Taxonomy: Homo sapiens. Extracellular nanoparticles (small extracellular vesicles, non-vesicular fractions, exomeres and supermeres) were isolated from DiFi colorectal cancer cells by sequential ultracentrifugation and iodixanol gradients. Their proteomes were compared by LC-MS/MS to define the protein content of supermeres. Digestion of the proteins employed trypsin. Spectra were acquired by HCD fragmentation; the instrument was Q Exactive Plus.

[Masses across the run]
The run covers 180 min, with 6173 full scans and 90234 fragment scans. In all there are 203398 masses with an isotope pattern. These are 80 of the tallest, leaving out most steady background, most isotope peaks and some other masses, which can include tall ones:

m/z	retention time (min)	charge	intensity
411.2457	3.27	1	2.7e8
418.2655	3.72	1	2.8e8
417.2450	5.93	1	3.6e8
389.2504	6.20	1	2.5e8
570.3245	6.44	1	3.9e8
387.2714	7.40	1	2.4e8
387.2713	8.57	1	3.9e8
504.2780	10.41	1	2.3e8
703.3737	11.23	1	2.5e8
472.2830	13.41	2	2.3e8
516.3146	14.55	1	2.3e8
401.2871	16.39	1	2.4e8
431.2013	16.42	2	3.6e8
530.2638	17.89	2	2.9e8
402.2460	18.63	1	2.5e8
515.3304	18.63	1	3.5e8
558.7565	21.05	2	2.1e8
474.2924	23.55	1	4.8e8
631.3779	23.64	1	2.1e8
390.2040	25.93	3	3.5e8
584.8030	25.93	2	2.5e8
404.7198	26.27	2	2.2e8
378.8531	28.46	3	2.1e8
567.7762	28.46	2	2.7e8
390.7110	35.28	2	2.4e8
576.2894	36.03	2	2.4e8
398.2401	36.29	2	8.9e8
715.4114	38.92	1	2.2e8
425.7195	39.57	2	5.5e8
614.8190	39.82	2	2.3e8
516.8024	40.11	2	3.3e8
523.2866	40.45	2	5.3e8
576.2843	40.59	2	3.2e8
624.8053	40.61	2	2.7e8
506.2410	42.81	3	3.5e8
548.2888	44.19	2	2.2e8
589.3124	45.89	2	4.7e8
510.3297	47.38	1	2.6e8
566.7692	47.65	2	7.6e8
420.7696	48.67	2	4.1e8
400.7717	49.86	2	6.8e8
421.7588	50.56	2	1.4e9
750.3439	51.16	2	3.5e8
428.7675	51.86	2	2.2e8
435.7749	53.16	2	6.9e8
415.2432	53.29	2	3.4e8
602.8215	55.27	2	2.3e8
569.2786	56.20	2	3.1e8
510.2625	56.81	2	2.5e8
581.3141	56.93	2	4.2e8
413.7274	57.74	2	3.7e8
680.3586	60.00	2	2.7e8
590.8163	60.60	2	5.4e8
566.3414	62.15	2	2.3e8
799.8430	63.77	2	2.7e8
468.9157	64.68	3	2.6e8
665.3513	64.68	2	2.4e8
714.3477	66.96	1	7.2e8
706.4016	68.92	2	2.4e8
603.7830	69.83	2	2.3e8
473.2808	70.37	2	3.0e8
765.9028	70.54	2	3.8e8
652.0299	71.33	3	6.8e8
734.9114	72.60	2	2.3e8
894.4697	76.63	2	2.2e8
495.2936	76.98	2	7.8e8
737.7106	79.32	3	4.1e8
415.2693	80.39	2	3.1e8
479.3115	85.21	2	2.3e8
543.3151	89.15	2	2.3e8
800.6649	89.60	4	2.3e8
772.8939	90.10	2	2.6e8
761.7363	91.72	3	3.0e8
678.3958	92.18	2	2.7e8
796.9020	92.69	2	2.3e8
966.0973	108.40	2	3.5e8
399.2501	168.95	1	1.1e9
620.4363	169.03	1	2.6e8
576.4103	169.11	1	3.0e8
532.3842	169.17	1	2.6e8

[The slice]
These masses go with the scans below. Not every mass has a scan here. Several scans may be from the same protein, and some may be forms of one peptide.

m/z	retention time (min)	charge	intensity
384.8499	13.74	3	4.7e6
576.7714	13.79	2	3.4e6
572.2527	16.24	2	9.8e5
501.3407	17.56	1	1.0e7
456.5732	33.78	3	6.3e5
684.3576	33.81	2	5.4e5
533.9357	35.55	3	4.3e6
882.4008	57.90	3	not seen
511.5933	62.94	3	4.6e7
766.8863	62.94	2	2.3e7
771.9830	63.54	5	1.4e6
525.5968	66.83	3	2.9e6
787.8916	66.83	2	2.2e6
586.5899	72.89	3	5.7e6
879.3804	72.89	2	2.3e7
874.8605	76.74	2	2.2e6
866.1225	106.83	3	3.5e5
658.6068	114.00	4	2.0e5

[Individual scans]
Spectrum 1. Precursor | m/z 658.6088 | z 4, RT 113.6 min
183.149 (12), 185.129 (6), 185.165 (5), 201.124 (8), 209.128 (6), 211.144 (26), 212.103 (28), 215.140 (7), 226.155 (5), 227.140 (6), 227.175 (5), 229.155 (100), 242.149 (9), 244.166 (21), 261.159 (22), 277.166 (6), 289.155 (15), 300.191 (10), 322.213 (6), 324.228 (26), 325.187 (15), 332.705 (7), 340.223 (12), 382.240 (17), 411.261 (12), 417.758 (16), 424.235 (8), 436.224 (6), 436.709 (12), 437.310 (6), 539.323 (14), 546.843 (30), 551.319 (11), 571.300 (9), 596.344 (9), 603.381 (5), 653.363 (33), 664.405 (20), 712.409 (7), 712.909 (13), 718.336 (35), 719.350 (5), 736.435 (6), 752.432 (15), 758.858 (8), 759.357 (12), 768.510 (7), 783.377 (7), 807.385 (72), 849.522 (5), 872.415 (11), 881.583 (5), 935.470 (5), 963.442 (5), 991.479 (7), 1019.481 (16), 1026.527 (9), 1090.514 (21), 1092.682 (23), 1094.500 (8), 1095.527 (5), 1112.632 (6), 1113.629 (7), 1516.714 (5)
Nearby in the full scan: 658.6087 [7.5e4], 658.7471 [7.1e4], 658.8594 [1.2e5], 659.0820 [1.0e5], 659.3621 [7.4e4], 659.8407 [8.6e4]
Proposed sequence: [Delta:H(2)C(2)]-VLTPNLVAALPPSTHGAGWQLFC[Carbamidomethyl]R, 35%
Fragment matches: 322.213 [b3-H2O+]; 340.223 [b3+]; 551.319 [b5+]; 664.405 [b6+]; 758.858 [y13++]; 759.357 [y13++ isotope]; 807.385 [y14++]; 1516.714 [y13+]

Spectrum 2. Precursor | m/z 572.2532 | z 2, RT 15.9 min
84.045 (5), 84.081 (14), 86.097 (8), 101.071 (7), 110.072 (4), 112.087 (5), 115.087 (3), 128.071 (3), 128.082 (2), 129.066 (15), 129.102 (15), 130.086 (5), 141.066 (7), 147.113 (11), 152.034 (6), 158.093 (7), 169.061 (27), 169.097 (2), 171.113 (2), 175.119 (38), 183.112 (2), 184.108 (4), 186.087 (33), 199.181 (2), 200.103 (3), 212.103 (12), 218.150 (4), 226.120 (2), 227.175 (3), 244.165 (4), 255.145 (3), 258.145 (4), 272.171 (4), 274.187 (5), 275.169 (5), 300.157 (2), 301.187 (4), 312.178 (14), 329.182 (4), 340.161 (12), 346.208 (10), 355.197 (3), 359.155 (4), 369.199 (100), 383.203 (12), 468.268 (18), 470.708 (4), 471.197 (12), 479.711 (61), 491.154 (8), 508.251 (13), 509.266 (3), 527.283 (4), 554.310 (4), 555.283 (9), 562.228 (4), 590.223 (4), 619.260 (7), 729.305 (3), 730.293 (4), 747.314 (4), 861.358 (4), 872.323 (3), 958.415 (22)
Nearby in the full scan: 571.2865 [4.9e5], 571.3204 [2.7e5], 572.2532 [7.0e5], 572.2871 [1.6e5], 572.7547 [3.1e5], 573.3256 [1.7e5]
Proposed sequence: GQPNQC[Trioxidation]VGHR, 90%
Fragment matches: 84.045 [imm Q-NH3]; 101.071 [imm Q]; 110.072 [imm H]; 112.087 [imm R-NH3]; 158.093 [a2+]; 169.061 [b2-NH3+]; 175.119 [y1+]; 184.108 [internal PN-CO]; 186.087 [b2+]; 212.103 [internal PN]; 226.120 [internal QP]; 255.145 [a3+]; 312.178 [y2+]; 340.161 [internal QPN]; 369.199 [y3+]; 468.268 [y4+]; 471.197 [y8-NH3++]; 479.711 [y8++]; 491.154 [internal PNQC[Trioxidation]]; 590.223 [internal PNQC[Trioxidation]V]; 619.260 [y5+]; 730.293 [y6-NH3+]; 747.314 [y6+]; 861.358 [y7+]; 958.415 [y8+]

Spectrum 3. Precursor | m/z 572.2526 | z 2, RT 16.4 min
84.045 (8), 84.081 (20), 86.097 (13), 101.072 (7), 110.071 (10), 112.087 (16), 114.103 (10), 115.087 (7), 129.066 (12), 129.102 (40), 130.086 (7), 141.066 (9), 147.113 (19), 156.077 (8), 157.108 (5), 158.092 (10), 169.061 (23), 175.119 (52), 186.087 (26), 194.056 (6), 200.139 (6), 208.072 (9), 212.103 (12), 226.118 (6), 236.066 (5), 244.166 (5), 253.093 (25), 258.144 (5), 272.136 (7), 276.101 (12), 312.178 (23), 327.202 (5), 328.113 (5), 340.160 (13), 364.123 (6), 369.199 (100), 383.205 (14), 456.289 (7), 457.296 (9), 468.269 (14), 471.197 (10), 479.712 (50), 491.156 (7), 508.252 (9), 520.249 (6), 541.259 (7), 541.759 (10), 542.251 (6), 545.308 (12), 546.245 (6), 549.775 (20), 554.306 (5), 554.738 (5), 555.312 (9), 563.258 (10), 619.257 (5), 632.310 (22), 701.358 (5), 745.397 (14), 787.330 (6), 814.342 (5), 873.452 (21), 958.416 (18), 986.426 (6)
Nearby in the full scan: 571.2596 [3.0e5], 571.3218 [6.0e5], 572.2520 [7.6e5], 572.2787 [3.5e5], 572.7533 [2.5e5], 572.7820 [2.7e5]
The same precursor as scan 2. The peaks in common include scan 2's b2+, y1+, y2+, y3+, y4+, y5+, y8+ and y8++.
Proposed sequence: GQPNQC[Trioxidation]VGHR, 90%
Fragment matches: 84.045 [imm Q-NH3]; 101.072 [imm Q]; 110.071 [imm H]; 112.087 [imm R-NH3]; 157.108 [y1-H2O+]; 158.092 [a2+]; 169.061 [b2-NH3+]; 175.119 [y1+]; 186.087 [b2+]; 312.178 [y2+]; 340.160 [internal QPN]; 369.199 [y3+]; 468.269 [y4+]; 471.197 [y8-NH3++]; 479.712 [y8++]; 491.156 [internal PNQC[Trioxidation]]; 619.257 [y5+]; 958.416 [y8+]

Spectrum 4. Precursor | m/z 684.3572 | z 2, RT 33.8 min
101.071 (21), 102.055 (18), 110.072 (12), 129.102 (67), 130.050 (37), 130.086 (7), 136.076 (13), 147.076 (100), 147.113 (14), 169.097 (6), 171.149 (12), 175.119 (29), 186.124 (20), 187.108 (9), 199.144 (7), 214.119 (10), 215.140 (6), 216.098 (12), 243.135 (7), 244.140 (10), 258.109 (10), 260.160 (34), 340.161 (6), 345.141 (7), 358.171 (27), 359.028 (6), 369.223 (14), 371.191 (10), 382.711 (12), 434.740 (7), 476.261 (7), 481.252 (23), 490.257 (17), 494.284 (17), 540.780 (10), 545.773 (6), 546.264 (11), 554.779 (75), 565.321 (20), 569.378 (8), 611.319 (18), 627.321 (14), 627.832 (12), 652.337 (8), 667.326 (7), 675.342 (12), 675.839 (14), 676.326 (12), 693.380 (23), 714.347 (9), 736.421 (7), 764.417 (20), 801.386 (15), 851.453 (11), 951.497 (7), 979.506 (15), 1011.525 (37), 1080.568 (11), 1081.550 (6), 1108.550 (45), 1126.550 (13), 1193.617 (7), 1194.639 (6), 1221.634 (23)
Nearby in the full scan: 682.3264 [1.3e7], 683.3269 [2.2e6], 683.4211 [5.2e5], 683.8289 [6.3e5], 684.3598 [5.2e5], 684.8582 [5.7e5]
Proposed sequence: SRHLAQASQELQ, 99%
Fragment matches: 101.071 [imm Q]; 102.055 [imm E]; 110.072 [imm H]; 130.050 [y1-NH3+]; 147.076 [y1+]; 216.098 [internal SQ]; 243.135 [y2-NH3+]; 244.140 [b2+]; 258.109 [internal QE]; 260.160 [y2+]; 345.141 [internal SQE]; 358.171 [internal AQAS]; 371.191 [y3-H2O+]; 382.711 [b7++]; 481.252 [b9-H2O++]; 490.257 [b9++]; 494.284 [b4+]; 545.773 [b10-H2O++]; 546.264 [b10-NH3++]; 554.779 [b10++]; 565.321 [b5+]; 611.319 [b11++]; 675.839 [precursor-NH3++]; 693.380 [b6+]; 736.421 [a7+]; 764.417 [b7+]; 851.453 [b8+]; 979.506 [b9+]; 1108.550 [b10+]; 1221.634 [b11+]

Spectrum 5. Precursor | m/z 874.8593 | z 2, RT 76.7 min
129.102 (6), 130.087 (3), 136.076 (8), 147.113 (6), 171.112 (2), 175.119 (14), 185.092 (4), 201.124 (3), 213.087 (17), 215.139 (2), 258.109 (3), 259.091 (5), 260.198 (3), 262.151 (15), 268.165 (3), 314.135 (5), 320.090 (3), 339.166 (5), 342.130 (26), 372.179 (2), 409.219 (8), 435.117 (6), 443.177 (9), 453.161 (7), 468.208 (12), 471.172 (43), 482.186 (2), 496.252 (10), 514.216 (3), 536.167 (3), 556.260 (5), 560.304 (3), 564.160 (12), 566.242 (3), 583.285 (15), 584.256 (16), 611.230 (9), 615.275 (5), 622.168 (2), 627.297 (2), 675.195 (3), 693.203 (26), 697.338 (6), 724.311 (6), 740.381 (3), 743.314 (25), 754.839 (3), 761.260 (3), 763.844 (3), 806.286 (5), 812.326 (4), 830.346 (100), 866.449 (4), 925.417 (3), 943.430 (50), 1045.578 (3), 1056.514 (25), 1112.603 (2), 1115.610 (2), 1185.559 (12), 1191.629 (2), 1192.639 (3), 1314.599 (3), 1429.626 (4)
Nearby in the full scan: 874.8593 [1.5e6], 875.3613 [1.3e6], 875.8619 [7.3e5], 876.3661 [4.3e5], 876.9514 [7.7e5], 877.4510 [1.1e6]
Proposed sequence: C[Trioxidation]APDEELLSC[Carbamidomethyl]SSFSR, 85%
Fragment matches: 175.119 [y1+]; 185.092 [internal PD-CO]; 201.124 [internal LS]; 213.087 [internal PD]; 259.091 [internal EE]; 262.151 [y2+]; 320.090 [b3+]; 342.130 [internal PDE]; 372.179 [internal EEL]; 409.219 [y3+]; 435.117 [b4+]; 471.172 [internal PDEE]; 496.252 [y4+]; 536.167 [a5+]; 564.160 [b5+]; 583.285 [y5+]; 584.256 [internal PDEEL]; 675.195 [b6-H2O+]; 693.203 [b6+]; 697.338 [internal PDEELL]; 743.314 [y6+]; 754.839 [y13-H2O++]; 763.844 [y13++]; 806.286 [b7+]; 830.346 [y7+]; 925.417 [y8-H2O+]; 943.430 [y8+]; 1056.514 [y9+]; 1185.559 [y10+]; 1314.599 [y11+]; 1429.626 [y12+]

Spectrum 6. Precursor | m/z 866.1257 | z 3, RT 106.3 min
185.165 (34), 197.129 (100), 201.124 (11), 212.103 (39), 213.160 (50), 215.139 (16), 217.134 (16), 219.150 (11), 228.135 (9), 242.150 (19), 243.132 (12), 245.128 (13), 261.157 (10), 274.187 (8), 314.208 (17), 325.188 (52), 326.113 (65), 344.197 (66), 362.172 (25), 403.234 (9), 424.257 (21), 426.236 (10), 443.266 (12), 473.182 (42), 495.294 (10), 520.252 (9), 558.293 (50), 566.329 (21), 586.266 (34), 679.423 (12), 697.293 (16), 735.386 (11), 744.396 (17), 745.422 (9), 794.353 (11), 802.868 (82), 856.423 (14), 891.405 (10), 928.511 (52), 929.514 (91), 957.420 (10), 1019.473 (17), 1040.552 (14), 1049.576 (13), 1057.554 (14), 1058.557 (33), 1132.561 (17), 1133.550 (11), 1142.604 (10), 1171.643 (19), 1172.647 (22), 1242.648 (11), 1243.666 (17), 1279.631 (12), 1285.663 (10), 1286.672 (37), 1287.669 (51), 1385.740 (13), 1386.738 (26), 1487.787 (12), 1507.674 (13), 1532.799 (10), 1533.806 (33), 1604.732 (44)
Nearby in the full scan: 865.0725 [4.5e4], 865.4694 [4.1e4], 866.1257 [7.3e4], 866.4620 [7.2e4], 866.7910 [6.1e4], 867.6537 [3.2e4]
Proposed sequence: VLTPNLVAALPPSTHGAGWQLFC[Trioxidation]R, 40%
Fragment matches: 185.165 [a2+]; 213.160 [b2+]; 242.150 [internal VAA]; 314.208 [b3+]; 325.188 [internal PNL]; 326.113 [y2+]; 424.257 [internal PNLV]; 426.236 [internal LTPN]; 473.182 [y3+]; 495.294 [internal PNLVA]; 520.252 [internal PPSTH]; 566.329 [internal PNLVAA]; 586.266 [y4+]; 697.293 [y5-NH3+]; 794.353 [y14-NH3++]; 802.868 [y14++]; 957.420 [y7+]; 1133.550 [y21-NH3++]; 1507.674 [y13+]; 1604.732 [y14+]

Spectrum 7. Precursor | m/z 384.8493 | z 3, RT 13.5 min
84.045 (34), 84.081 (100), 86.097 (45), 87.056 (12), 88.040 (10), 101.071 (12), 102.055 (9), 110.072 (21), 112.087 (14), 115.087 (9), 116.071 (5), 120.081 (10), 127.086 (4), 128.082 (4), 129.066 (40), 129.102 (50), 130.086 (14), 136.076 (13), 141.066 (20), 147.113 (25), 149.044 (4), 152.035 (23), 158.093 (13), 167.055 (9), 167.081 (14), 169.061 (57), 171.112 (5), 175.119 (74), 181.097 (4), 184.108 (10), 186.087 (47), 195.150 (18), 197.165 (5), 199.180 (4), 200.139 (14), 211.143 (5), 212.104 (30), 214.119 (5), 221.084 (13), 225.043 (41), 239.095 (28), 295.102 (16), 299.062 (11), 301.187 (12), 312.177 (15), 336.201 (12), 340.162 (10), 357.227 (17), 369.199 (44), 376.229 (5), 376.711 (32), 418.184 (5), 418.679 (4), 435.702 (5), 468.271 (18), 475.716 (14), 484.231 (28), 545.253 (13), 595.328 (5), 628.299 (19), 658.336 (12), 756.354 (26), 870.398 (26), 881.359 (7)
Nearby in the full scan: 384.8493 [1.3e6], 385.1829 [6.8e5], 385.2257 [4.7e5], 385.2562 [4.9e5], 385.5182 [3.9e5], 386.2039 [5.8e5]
Compared with scan 2, the neutral mass is about 9.03 Da heavier. Recurring here: scan 2's b2+, y1+, y2+, y3+ and y4+. Moved by the same mass, divided by the ion's charge: that scan's y5+ to 628.299, y6+ to 756.354, y7+ to 870.398, y8++ to 484.231.
Proposed sequence: GQPNQC[Carbamidomethyl]VGHR, 99%
Fragment matches: 84.045 [imm Q-NH3]; 87.056 [imm N]; 101.071 [imm Q]; 110.072 [imm H]; 112.087 [imm R-NH3]; 158.093 [a2+]; 169.061 [b2-NH3+]; 175.119 [y1+]; 186.087 [b2+]; 312.177 [y2+]; 340.162 [internal QPN]; 369.199 [y3+]; 435.702 [y7++]; 468.271 [y4+]; 475.716 [y8-NH3++]; 484.231 [y8++]; 628.299 [y5+]; 756.354 [y6+]; 870.398 [y7+]

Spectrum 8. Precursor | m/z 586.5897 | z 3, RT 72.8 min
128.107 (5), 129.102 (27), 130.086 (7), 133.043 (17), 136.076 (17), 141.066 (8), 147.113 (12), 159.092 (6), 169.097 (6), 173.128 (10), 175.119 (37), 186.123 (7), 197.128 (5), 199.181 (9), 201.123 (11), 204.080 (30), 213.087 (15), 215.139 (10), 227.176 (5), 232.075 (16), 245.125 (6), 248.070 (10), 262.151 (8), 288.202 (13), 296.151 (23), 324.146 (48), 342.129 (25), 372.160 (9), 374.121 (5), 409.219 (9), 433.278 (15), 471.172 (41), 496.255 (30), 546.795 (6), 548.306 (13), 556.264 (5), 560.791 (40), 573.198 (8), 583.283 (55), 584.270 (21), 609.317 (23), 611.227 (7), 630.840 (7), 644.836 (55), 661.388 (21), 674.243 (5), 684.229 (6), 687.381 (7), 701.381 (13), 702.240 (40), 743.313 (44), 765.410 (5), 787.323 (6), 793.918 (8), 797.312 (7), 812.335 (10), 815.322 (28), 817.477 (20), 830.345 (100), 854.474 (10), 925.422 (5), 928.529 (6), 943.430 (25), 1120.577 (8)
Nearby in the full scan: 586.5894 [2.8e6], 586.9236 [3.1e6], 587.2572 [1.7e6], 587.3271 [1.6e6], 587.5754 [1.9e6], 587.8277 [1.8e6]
Against scan 5, the neutral mass is about 9.04 Da heavier. The peaks in common include scan 5's y1+, y2+, y3+, y4+, y5+, y6+, y7+ and y8+. Moved by the same mass: scan 5's b5+ to 573.198, b6+ to 702.240, b7+ to 815.322.
Proposed sequence: C[Carbamidomethyl]APDEELLSC[Carbamidomethyl]SSFSR, 99%
Fragment matches: 133.043 [a1+]; 169.097 [internal AP]; 173.128 [internal LS-CO]; 175.119 [y1+]; 199.181 [internal LL-CO]; 201.123 [internal LS]; 204.080 [a2+]; 213.087 [internal PD]; 227.176 [internal LL]; 232.075 [b2+]; 245.125 [y2-NH3+]; 248.070 [internal SC[Carbamidomethyl]]; 262.151 [y2+]; 342.129 [internal PDE]; 372.160 [y6++]; 374.121 [internal DEE]; 409.219 [y3+]; 471.172 [internal PDEE]; 496.255 [y4+]; 573.198 [b5+]; 583.283 [y5+]; 674.243 [a6+]; 684.229 [b6-H2O+]; 702.240 [b6+]; 743.313 [y6+]; 787.323 [a7+]; 797.312 [b7-H2O+]; 812.335 [y7-H2O+]; 815.322 [b7+]; 830.345 [y7+]; 925.422 [y8-H2O+]; 943.430 [y8+]
Probably co-isolated: RLEAELAAHEPAIQGVLDTGKK/4 at m/z 587.33, with 147.113 [y1+]; 433.278 [y4+]; 548.306 [y5+]; 661.388 [y6+]; 817.477 [y8+]; 854.474 [b8+]; 1120.577 [b10+]

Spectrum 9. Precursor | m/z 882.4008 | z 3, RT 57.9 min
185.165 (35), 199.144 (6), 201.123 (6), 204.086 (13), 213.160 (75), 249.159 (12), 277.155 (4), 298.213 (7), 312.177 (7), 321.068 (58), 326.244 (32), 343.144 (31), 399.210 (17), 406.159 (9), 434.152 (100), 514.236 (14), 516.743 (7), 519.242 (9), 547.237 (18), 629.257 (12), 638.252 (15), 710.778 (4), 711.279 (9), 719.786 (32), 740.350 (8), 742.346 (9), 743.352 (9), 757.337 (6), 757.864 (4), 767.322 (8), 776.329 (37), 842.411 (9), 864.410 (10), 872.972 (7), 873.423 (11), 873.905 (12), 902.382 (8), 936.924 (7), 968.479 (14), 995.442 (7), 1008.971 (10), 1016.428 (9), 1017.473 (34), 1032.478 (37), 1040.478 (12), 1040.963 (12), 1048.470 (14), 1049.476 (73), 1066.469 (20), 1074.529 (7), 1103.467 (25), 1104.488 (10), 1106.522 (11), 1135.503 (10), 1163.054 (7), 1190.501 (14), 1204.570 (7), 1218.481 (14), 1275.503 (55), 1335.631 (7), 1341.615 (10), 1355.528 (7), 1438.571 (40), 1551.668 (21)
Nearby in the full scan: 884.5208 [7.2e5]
Proposed sequence: C[Carbamidomethyl]C[Carbamidomethyl]LLPQANC[Carbamidomethyl]SVHTAPPAEASM[Oxidation]GTR with an M+1 precursor, 90%
Fragment matches: 321.068 [b2+]; 406.159 [a3+]; 434.152 [b3+]; 516.743 [y10++]; 519.242 [a4+]; 547.237 [b4+]; 936.924 [y18++]; 968.479 [y10-CH4SO+]; 995.442 [b18-NH3++]; 1017.473 [y20-CH4SO++]; 1032.478 [y10+]; 1040.478 [y20-H2O++]; 1040.963 [y20-NH3++]; 1049.476 [y20++]; 1204.570 [y12+]; 1341.615 [y13+]

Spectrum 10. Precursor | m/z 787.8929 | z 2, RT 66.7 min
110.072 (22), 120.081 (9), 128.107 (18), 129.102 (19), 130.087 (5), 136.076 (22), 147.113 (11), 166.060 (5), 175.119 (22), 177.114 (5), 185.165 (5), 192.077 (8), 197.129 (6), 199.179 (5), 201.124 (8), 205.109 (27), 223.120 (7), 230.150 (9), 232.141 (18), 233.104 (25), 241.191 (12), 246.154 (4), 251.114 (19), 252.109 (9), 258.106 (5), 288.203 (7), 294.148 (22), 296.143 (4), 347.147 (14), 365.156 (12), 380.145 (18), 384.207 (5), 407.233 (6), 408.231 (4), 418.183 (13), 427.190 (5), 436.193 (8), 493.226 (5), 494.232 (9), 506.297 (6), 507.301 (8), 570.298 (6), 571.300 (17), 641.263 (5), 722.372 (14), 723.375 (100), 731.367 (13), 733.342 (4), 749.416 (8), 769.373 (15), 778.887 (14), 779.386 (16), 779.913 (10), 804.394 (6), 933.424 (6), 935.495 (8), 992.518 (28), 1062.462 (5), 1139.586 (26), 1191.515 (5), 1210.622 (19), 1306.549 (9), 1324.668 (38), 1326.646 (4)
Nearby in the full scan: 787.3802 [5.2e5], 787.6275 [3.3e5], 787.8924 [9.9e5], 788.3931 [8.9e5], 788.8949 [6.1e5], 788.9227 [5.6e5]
Proposed sequence: [Acetyl]-AHNAFGGEGVYAIAR, 70%
Fragment matches: 110.072 [imm H]; 120.081 [imm F]; 136.076 [imm Y]; 175.119 [y1+]; 223.120 [a2+]; 233.104 [b2-H2O+]; 246.154 [y2+]; 251.114 [b2+]; 252.109 [internal HN]; 347.147 [b3-H2O+]; 365.156 [b3+]; 418.183 [b4-H2O+]; 436.193 [b4+]; 570.298 [y11++]; 731.367 [y14++]; 778.887 [precursor-H2O++]; 779.386 [precursor-H2O++ isotope]; 935.495 [y9+]; 992.518 [y10+]; 1139.586 [y11+]; 1210.622 [y12+]; 1324.668 [y13+]

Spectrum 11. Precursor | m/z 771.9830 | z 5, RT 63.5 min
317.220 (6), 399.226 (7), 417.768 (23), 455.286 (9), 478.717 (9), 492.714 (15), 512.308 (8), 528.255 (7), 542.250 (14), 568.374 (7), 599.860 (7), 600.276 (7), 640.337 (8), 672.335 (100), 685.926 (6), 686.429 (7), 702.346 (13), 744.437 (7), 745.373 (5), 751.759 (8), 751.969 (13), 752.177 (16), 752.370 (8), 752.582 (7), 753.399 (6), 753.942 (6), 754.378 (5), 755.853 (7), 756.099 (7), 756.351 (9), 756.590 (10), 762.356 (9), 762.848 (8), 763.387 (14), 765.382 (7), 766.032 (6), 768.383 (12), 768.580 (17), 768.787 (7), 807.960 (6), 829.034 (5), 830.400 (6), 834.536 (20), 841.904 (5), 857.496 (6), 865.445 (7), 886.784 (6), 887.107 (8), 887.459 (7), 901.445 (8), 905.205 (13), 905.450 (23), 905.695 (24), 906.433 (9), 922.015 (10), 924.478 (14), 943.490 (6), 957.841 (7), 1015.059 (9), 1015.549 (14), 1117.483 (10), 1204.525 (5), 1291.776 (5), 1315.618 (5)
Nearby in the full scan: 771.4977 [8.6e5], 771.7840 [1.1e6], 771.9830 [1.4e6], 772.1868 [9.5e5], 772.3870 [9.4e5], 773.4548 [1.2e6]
Proposed sequence: VHC[Carbamidomethyl]HQQGHVLTGC[Carbamidomethyl]SSHWEVEDLGTHKPPVLRPR with an M+2 precursor, 85%
Fragment matches: 417.768 [y7++]; 492.714 [b8++]; 542.250 [b9++]; 685.926 [y12++]; 686.429 [y12++ isotope]; 807.960 [y14++]; 834.536 [y7+]; 857.496 [y15++]; 886.784 [y23+++]; 922.015 [y16++]; 924.478 [y24+++]; 1015.059 [y17++]

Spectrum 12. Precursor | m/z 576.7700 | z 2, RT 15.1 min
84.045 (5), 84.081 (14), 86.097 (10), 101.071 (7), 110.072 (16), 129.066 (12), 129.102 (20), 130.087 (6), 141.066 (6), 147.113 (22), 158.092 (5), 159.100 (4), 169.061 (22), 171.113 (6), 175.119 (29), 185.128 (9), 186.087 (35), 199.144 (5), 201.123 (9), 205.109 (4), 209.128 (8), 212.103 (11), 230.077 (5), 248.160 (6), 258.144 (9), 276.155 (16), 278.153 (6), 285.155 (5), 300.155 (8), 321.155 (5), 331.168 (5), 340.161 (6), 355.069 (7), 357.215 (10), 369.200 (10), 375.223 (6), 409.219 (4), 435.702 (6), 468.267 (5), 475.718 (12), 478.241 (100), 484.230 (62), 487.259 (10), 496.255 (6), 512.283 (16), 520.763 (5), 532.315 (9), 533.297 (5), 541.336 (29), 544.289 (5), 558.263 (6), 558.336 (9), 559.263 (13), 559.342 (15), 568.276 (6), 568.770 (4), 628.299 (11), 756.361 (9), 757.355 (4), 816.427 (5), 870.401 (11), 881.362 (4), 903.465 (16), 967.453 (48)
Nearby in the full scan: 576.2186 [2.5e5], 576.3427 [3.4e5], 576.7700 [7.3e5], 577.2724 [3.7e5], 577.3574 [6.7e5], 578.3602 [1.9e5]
Same neutral mass as scan 7, at another charge, but 2 min later. The peaks in common include scan 7's y1+, y3+, y4+, y5+, y6+, y7+, y7++ and y8++.
Proposed sequence: GQPNQC[Carbamidomethyl]VGHR, 99%
Fragment matches: 84.045 [imm Q-NH3]; 101.071 [imm Q]; 110.072 [imm H]; 158.092 [a2+]; 169.061 [b2-NH3+]; 175.119 [y1+]; 186.087 [b2+]; 340.161 [internal QPN]; 369.200 [y3+]; 435.702 [y7++]; 468.267 [y4+]; 475.718 [y8-NH3++]; 484.230 [y8++]; 628.299 [y5+]; 756.361 [y6+]; 870.401 [y7+]; 967.453 [y8+]

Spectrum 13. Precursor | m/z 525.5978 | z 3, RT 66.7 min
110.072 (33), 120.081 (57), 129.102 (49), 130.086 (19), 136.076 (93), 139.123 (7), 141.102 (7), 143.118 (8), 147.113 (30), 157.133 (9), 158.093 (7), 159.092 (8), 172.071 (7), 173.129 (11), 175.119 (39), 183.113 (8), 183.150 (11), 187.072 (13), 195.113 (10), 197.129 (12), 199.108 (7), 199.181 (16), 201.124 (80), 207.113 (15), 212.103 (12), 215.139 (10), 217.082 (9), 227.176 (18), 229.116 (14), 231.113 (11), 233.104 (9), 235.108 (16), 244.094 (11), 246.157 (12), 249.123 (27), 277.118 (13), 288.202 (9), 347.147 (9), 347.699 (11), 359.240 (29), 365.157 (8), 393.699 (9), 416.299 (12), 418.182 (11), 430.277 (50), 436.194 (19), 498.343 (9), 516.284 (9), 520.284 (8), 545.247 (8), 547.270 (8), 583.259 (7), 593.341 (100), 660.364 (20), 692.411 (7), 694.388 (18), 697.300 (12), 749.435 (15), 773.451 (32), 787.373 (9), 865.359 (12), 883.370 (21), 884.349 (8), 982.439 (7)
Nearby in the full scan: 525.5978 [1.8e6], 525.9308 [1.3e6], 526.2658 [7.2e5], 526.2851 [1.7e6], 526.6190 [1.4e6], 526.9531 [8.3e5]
Proposed sequence: [Acetyl]-AHNAFGGEGVYAIAR, 85%
Fragment matches: 110.072 [imm H]; 120.081 [imm F]; 136.076 [imm Y]; 158.093 [y1-NH3+]; 175.119 [y1+]; 187.072 [internal GE]; 207.113 [internal YA-CO]; 233.104 [b2-H2O+]; 235.108 [internal YA]; 244.094 [internal GGE]; 246.157 [y2+]; 347.147 [b3-H2O+]; 359.240 [y3+]; 365.157 [b3+]; 418.182 [b4-H2O+]; 430.277 [y4+]; 436.194 [b4+]; 583.259 [b5+]; 593.341 [y5+]; 692.411 [y6+]; 697.300 [b7+]; 749.435 [y7+]; 865.359 [b9-H2O+]; 883.370 [b9+]; 982.439 [b10+]

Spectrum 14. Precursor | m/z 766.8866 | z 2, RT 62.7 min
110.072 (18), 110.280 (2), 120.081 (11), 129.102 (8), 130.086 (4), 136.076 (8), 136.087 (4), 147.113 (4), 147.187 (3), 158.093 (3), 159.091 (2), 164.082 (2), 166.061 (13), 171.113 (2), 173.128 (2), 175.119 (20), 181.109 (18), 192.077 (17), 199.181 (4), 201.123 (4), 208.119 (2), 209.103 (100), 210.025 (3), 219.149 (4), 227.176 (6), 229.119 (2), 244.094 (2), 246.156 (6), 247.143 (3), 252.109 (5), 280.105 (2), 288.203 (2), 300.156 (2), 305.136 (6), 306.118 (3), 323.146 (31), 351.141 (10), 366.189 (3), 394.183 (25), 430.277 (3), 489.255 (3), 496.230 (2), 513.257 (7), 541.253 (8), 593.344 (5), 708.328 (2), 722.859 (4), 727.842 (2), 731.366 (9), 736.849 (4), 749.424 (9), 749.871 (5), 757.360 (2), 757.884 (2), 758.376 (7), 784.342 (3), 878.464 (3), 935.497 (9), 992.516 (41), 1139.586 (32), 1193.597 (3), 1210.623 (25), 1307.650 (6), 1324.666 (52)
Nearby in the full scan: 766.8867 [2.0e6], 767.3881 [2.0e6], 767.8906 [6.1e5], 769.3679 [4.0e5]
Against scan 13, the neutral mass is about 42.01 Da lighter. Recurring here: that scan's y1+, y2+, y4+, y5+ and y7+. Moved by the same mass: that scan's b3+ to 323.146, b4+ to 394.183, b5+ to 541.253.
Proposed sequence: AHNAFGGEGVYAIAR, 99%
Fragment matches: 110.072 [imm H]; 120.081 [imm F]; 136.076 [imm Y]; 158.093 [y1-NH3+]; 175.119 [y1+]; 181.109 [a2+]; 209.103 [b2+]; 244.094 [internal GGE]; 246.156 [y2+]; 252.109 [internal HN]; 305.136 [b3-H2O+]; 306.118 [b3-NH3+]; 323.146 [b3+]; 366.189 [a4+]; 394.183 [b4+]; 430.277 [y4+]; 513.257 [a5+]; 541.253 [b5+]; 593.344 [y5+]; 722.859 [y14-NH3++]; 731.366 [y14++]; 749.424 [y7+]; 757.884 [precursor-H2O++]; 758.376 [precursor-NH3++]; 784.342 [b8+]; 935.497 [y9+]; 992.516 [y10+]; 1139.586 [y11+]; 1193.597 [y12-NH3+]; 1210.623 [y12+]; 1307.650 [y13-NH3+]; 1324.666 [y13+]

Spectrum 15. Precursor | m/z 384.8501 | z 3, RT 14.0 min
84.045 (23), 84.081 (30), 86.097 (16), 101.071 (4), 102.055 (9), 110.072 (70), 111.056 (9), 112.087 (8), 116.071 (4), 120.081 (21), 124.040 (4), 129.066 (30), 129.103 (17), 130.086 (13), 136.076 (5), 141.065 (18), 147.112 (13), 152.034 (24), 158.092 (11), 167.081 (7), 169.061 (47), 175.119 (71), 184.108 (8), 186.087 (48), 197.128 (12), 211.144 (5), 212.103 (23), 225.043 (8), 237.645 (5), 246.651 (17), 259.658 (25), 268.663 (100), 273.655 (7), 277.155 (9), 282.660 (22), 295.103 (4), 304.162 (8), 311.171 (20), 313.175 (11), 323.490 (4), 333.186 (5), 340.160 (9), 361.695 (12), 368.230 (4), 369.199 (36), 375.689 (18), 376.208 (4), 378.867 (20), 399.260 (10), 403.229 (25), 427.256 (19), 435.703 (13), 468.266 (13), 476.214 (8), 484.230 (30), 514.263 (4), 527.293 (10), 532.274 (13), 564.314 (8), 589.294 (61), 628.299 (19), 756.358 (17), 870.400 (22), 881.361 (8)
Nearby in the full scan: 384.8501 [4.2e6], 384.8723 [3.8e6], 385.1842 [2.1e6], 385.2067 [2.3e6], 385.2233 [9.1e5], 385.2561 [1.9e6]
The same precursor as scan 7. Shared peaks include that scan's y1+, y3+, y4+, y5+, y6+, y7+, y7++ and y8++.
Proposed sequence: GQPNQC[Carbamidomethyl]VGHR, 99%
Fragment matches: 84.045 [imm Q-NH3]; 101.071 [imm Q]; 110.072 [imm H]; 112.087 [imm R-NH3]; 158.092 [a2+]; 169.061 [b2-NH3+]; 175.119 [y1+]; 186.087 [b2+]; 340.160 [internal QPN]; 369.199 [y3+]; 435.703 [y7++]; 468.266 [y4+]; 484.230 [y8++]; 628.299 [y5+]; 756.358 [y6+]; 870.400 [y7+]

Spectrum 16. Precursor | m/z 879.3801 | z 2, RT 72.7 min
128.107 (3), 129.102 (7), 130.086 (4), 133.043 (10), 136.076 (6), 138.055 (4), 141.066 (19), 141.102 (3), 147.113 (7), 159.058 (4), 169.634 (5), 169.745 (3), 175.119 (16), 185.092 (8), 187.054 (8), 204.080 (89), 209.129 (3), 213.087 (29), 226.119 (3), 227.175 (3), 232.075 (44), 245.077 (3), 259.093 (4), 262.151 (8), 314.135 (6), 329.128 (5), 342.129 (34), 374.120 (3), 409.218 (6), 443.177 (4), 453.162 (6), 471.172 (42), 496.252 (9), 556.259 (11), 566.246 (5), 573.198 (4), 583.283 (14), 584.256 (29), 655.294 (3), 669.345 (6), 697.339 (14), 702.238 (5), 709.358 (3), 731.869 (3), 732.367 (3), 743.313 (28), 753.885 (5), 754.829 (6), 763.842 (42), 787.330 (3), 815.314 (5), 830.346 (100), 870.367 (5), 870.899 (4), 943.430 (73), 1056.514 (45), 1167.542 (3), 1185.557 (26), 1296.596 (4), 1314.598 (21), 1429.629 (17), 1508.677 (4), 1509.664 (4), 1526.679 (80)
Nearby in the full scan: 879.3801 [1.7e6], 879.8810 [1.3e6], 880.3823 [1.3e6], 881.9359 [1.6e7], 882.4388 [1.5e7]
The same neutral mass as scan 8, at another charge and at about the same time. Shared peaks include scan 8's y1+, y2+, y3+, y4+, y5+, y6+, y7+ and y8+.
Proposed sequence: C[Carbamidomethyl]APDEELLSC[Carbamidomethyl]SSFSR, 99%
Fragment matches: 133.043 [a1+]; 175.119 [y1+]; 185.092 [internal PD-CO]; 204.080 [a2+]; 213.087 [internal PD]; 227.175 [internal LL]; 232.075 [b2+]; 245.077 [internal DE]; 259.093 [internal EE]; 262.151 [y2+]; 329.128 [b3+]; 342.129 [internal PDE]; 374.120 [internal DEE]; 409.218 [y3+]; 471.172 [internal PDEE]; 496.252 [y4+]; 573.198 [b5+]; 583.283 [y5+]; 584.256 [internal PDEEL]; 697.339 [internal PDEELL]; 702.238 [b6+]; 743.313 [y6+]; 763.842 [y13++]; 830.346 [y7+]; 870.367 [precursor-H2O++]; 943.430 [y8+]; 1056.514 [y9+]; 1167.542 [y10-H2O+]; 1185.557 [y10+]; 1296.596 [y11-H2O+]; 1314.598 [y11+]; 1429.629 [y12+]; 1508.677 [y13-H2O+]; 1509.664 [y13-NH3+]; 1526.679 [y13+]

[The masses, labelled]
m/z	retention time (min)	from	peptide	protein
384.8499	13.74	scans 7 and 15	GQPNQC[Carbamidomethyl]VGHR	PCSK9
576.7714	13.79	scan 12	GQPNQC[Carbamidomethyl]VGHR	PCSK9
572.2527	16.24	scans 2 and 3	GQPNQC[Trioxidation]VGHR	PCSK9
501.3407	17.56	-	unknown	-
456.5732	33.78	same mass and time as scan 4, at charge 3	SRHLAQASQELQ	PCSK9
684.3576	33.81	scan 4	SRHLAQASQELQ	PCSK9
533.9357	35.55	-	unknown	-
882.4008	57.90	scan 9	C[Carbamidomethyl]C[Carbamidomethyl]LLPQANC[Carbamidomethyl]SVHTAPPAEASM[Oxidation]GTR with an M+1 precursor	PCSK9
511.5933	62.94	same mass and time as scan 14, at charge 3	AHNAFGGEGVYAIAR	PCSK9
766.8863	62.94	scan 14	AHNAFGGEGVYAIAR	PCSK9
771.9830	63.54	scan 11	VHC[Carbamidomethyl]HQQGHVLTGC[Carbamidomethyl]SSHWEVEDLGTHKPPVLRPR with an M+2 precursor	PCSK9
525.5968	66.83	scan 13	[Acetyl]-AHNAFGGEGVYAIAR	PCSK9
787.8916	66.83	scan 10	[Acetyl]-AHNAFGGEGVYAIAR (uncertain)	PCSK9, if the peptide is right
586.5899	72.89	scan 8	C[Carbamidomethyl]APDEELLSC[Carbamidomethyl]SSFSR	PCSK9
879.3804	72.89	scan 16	C[Carbamidomethyl]APDEELLSC[Carbamidomethyl]SSFSR	PCSK9
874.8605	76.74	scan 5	C[Trioxidation]APDEELLSC[Carbamidomethyl]SSFSR	PCSK9
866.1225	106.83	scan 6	VLTPNLVAALPPSTHGAGWQLFC[Trioxidation]R (only a guess)	PCSK9, if the peptide is right
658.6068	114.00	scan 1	[Delta:H(2)C(2)]-VLTPNLVAALPPSTHGAGWQLFC[Carbamidomethyl]R (only a guess)	PCSK9, if the peptide is right

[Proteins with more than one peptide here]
- Scans 2, 3, 4, 5, 7, 8, 9, 11, 12, 13, 14, 15 and 16: 6 peptides of Proprotein convertase subtilisin/kexin type 9 (PCSK9, Q8NBP7). These scans cover residues 477-491, 511-592 and 681-692 of its 692 residues. Scans 1, 6 and 10 may belong here too.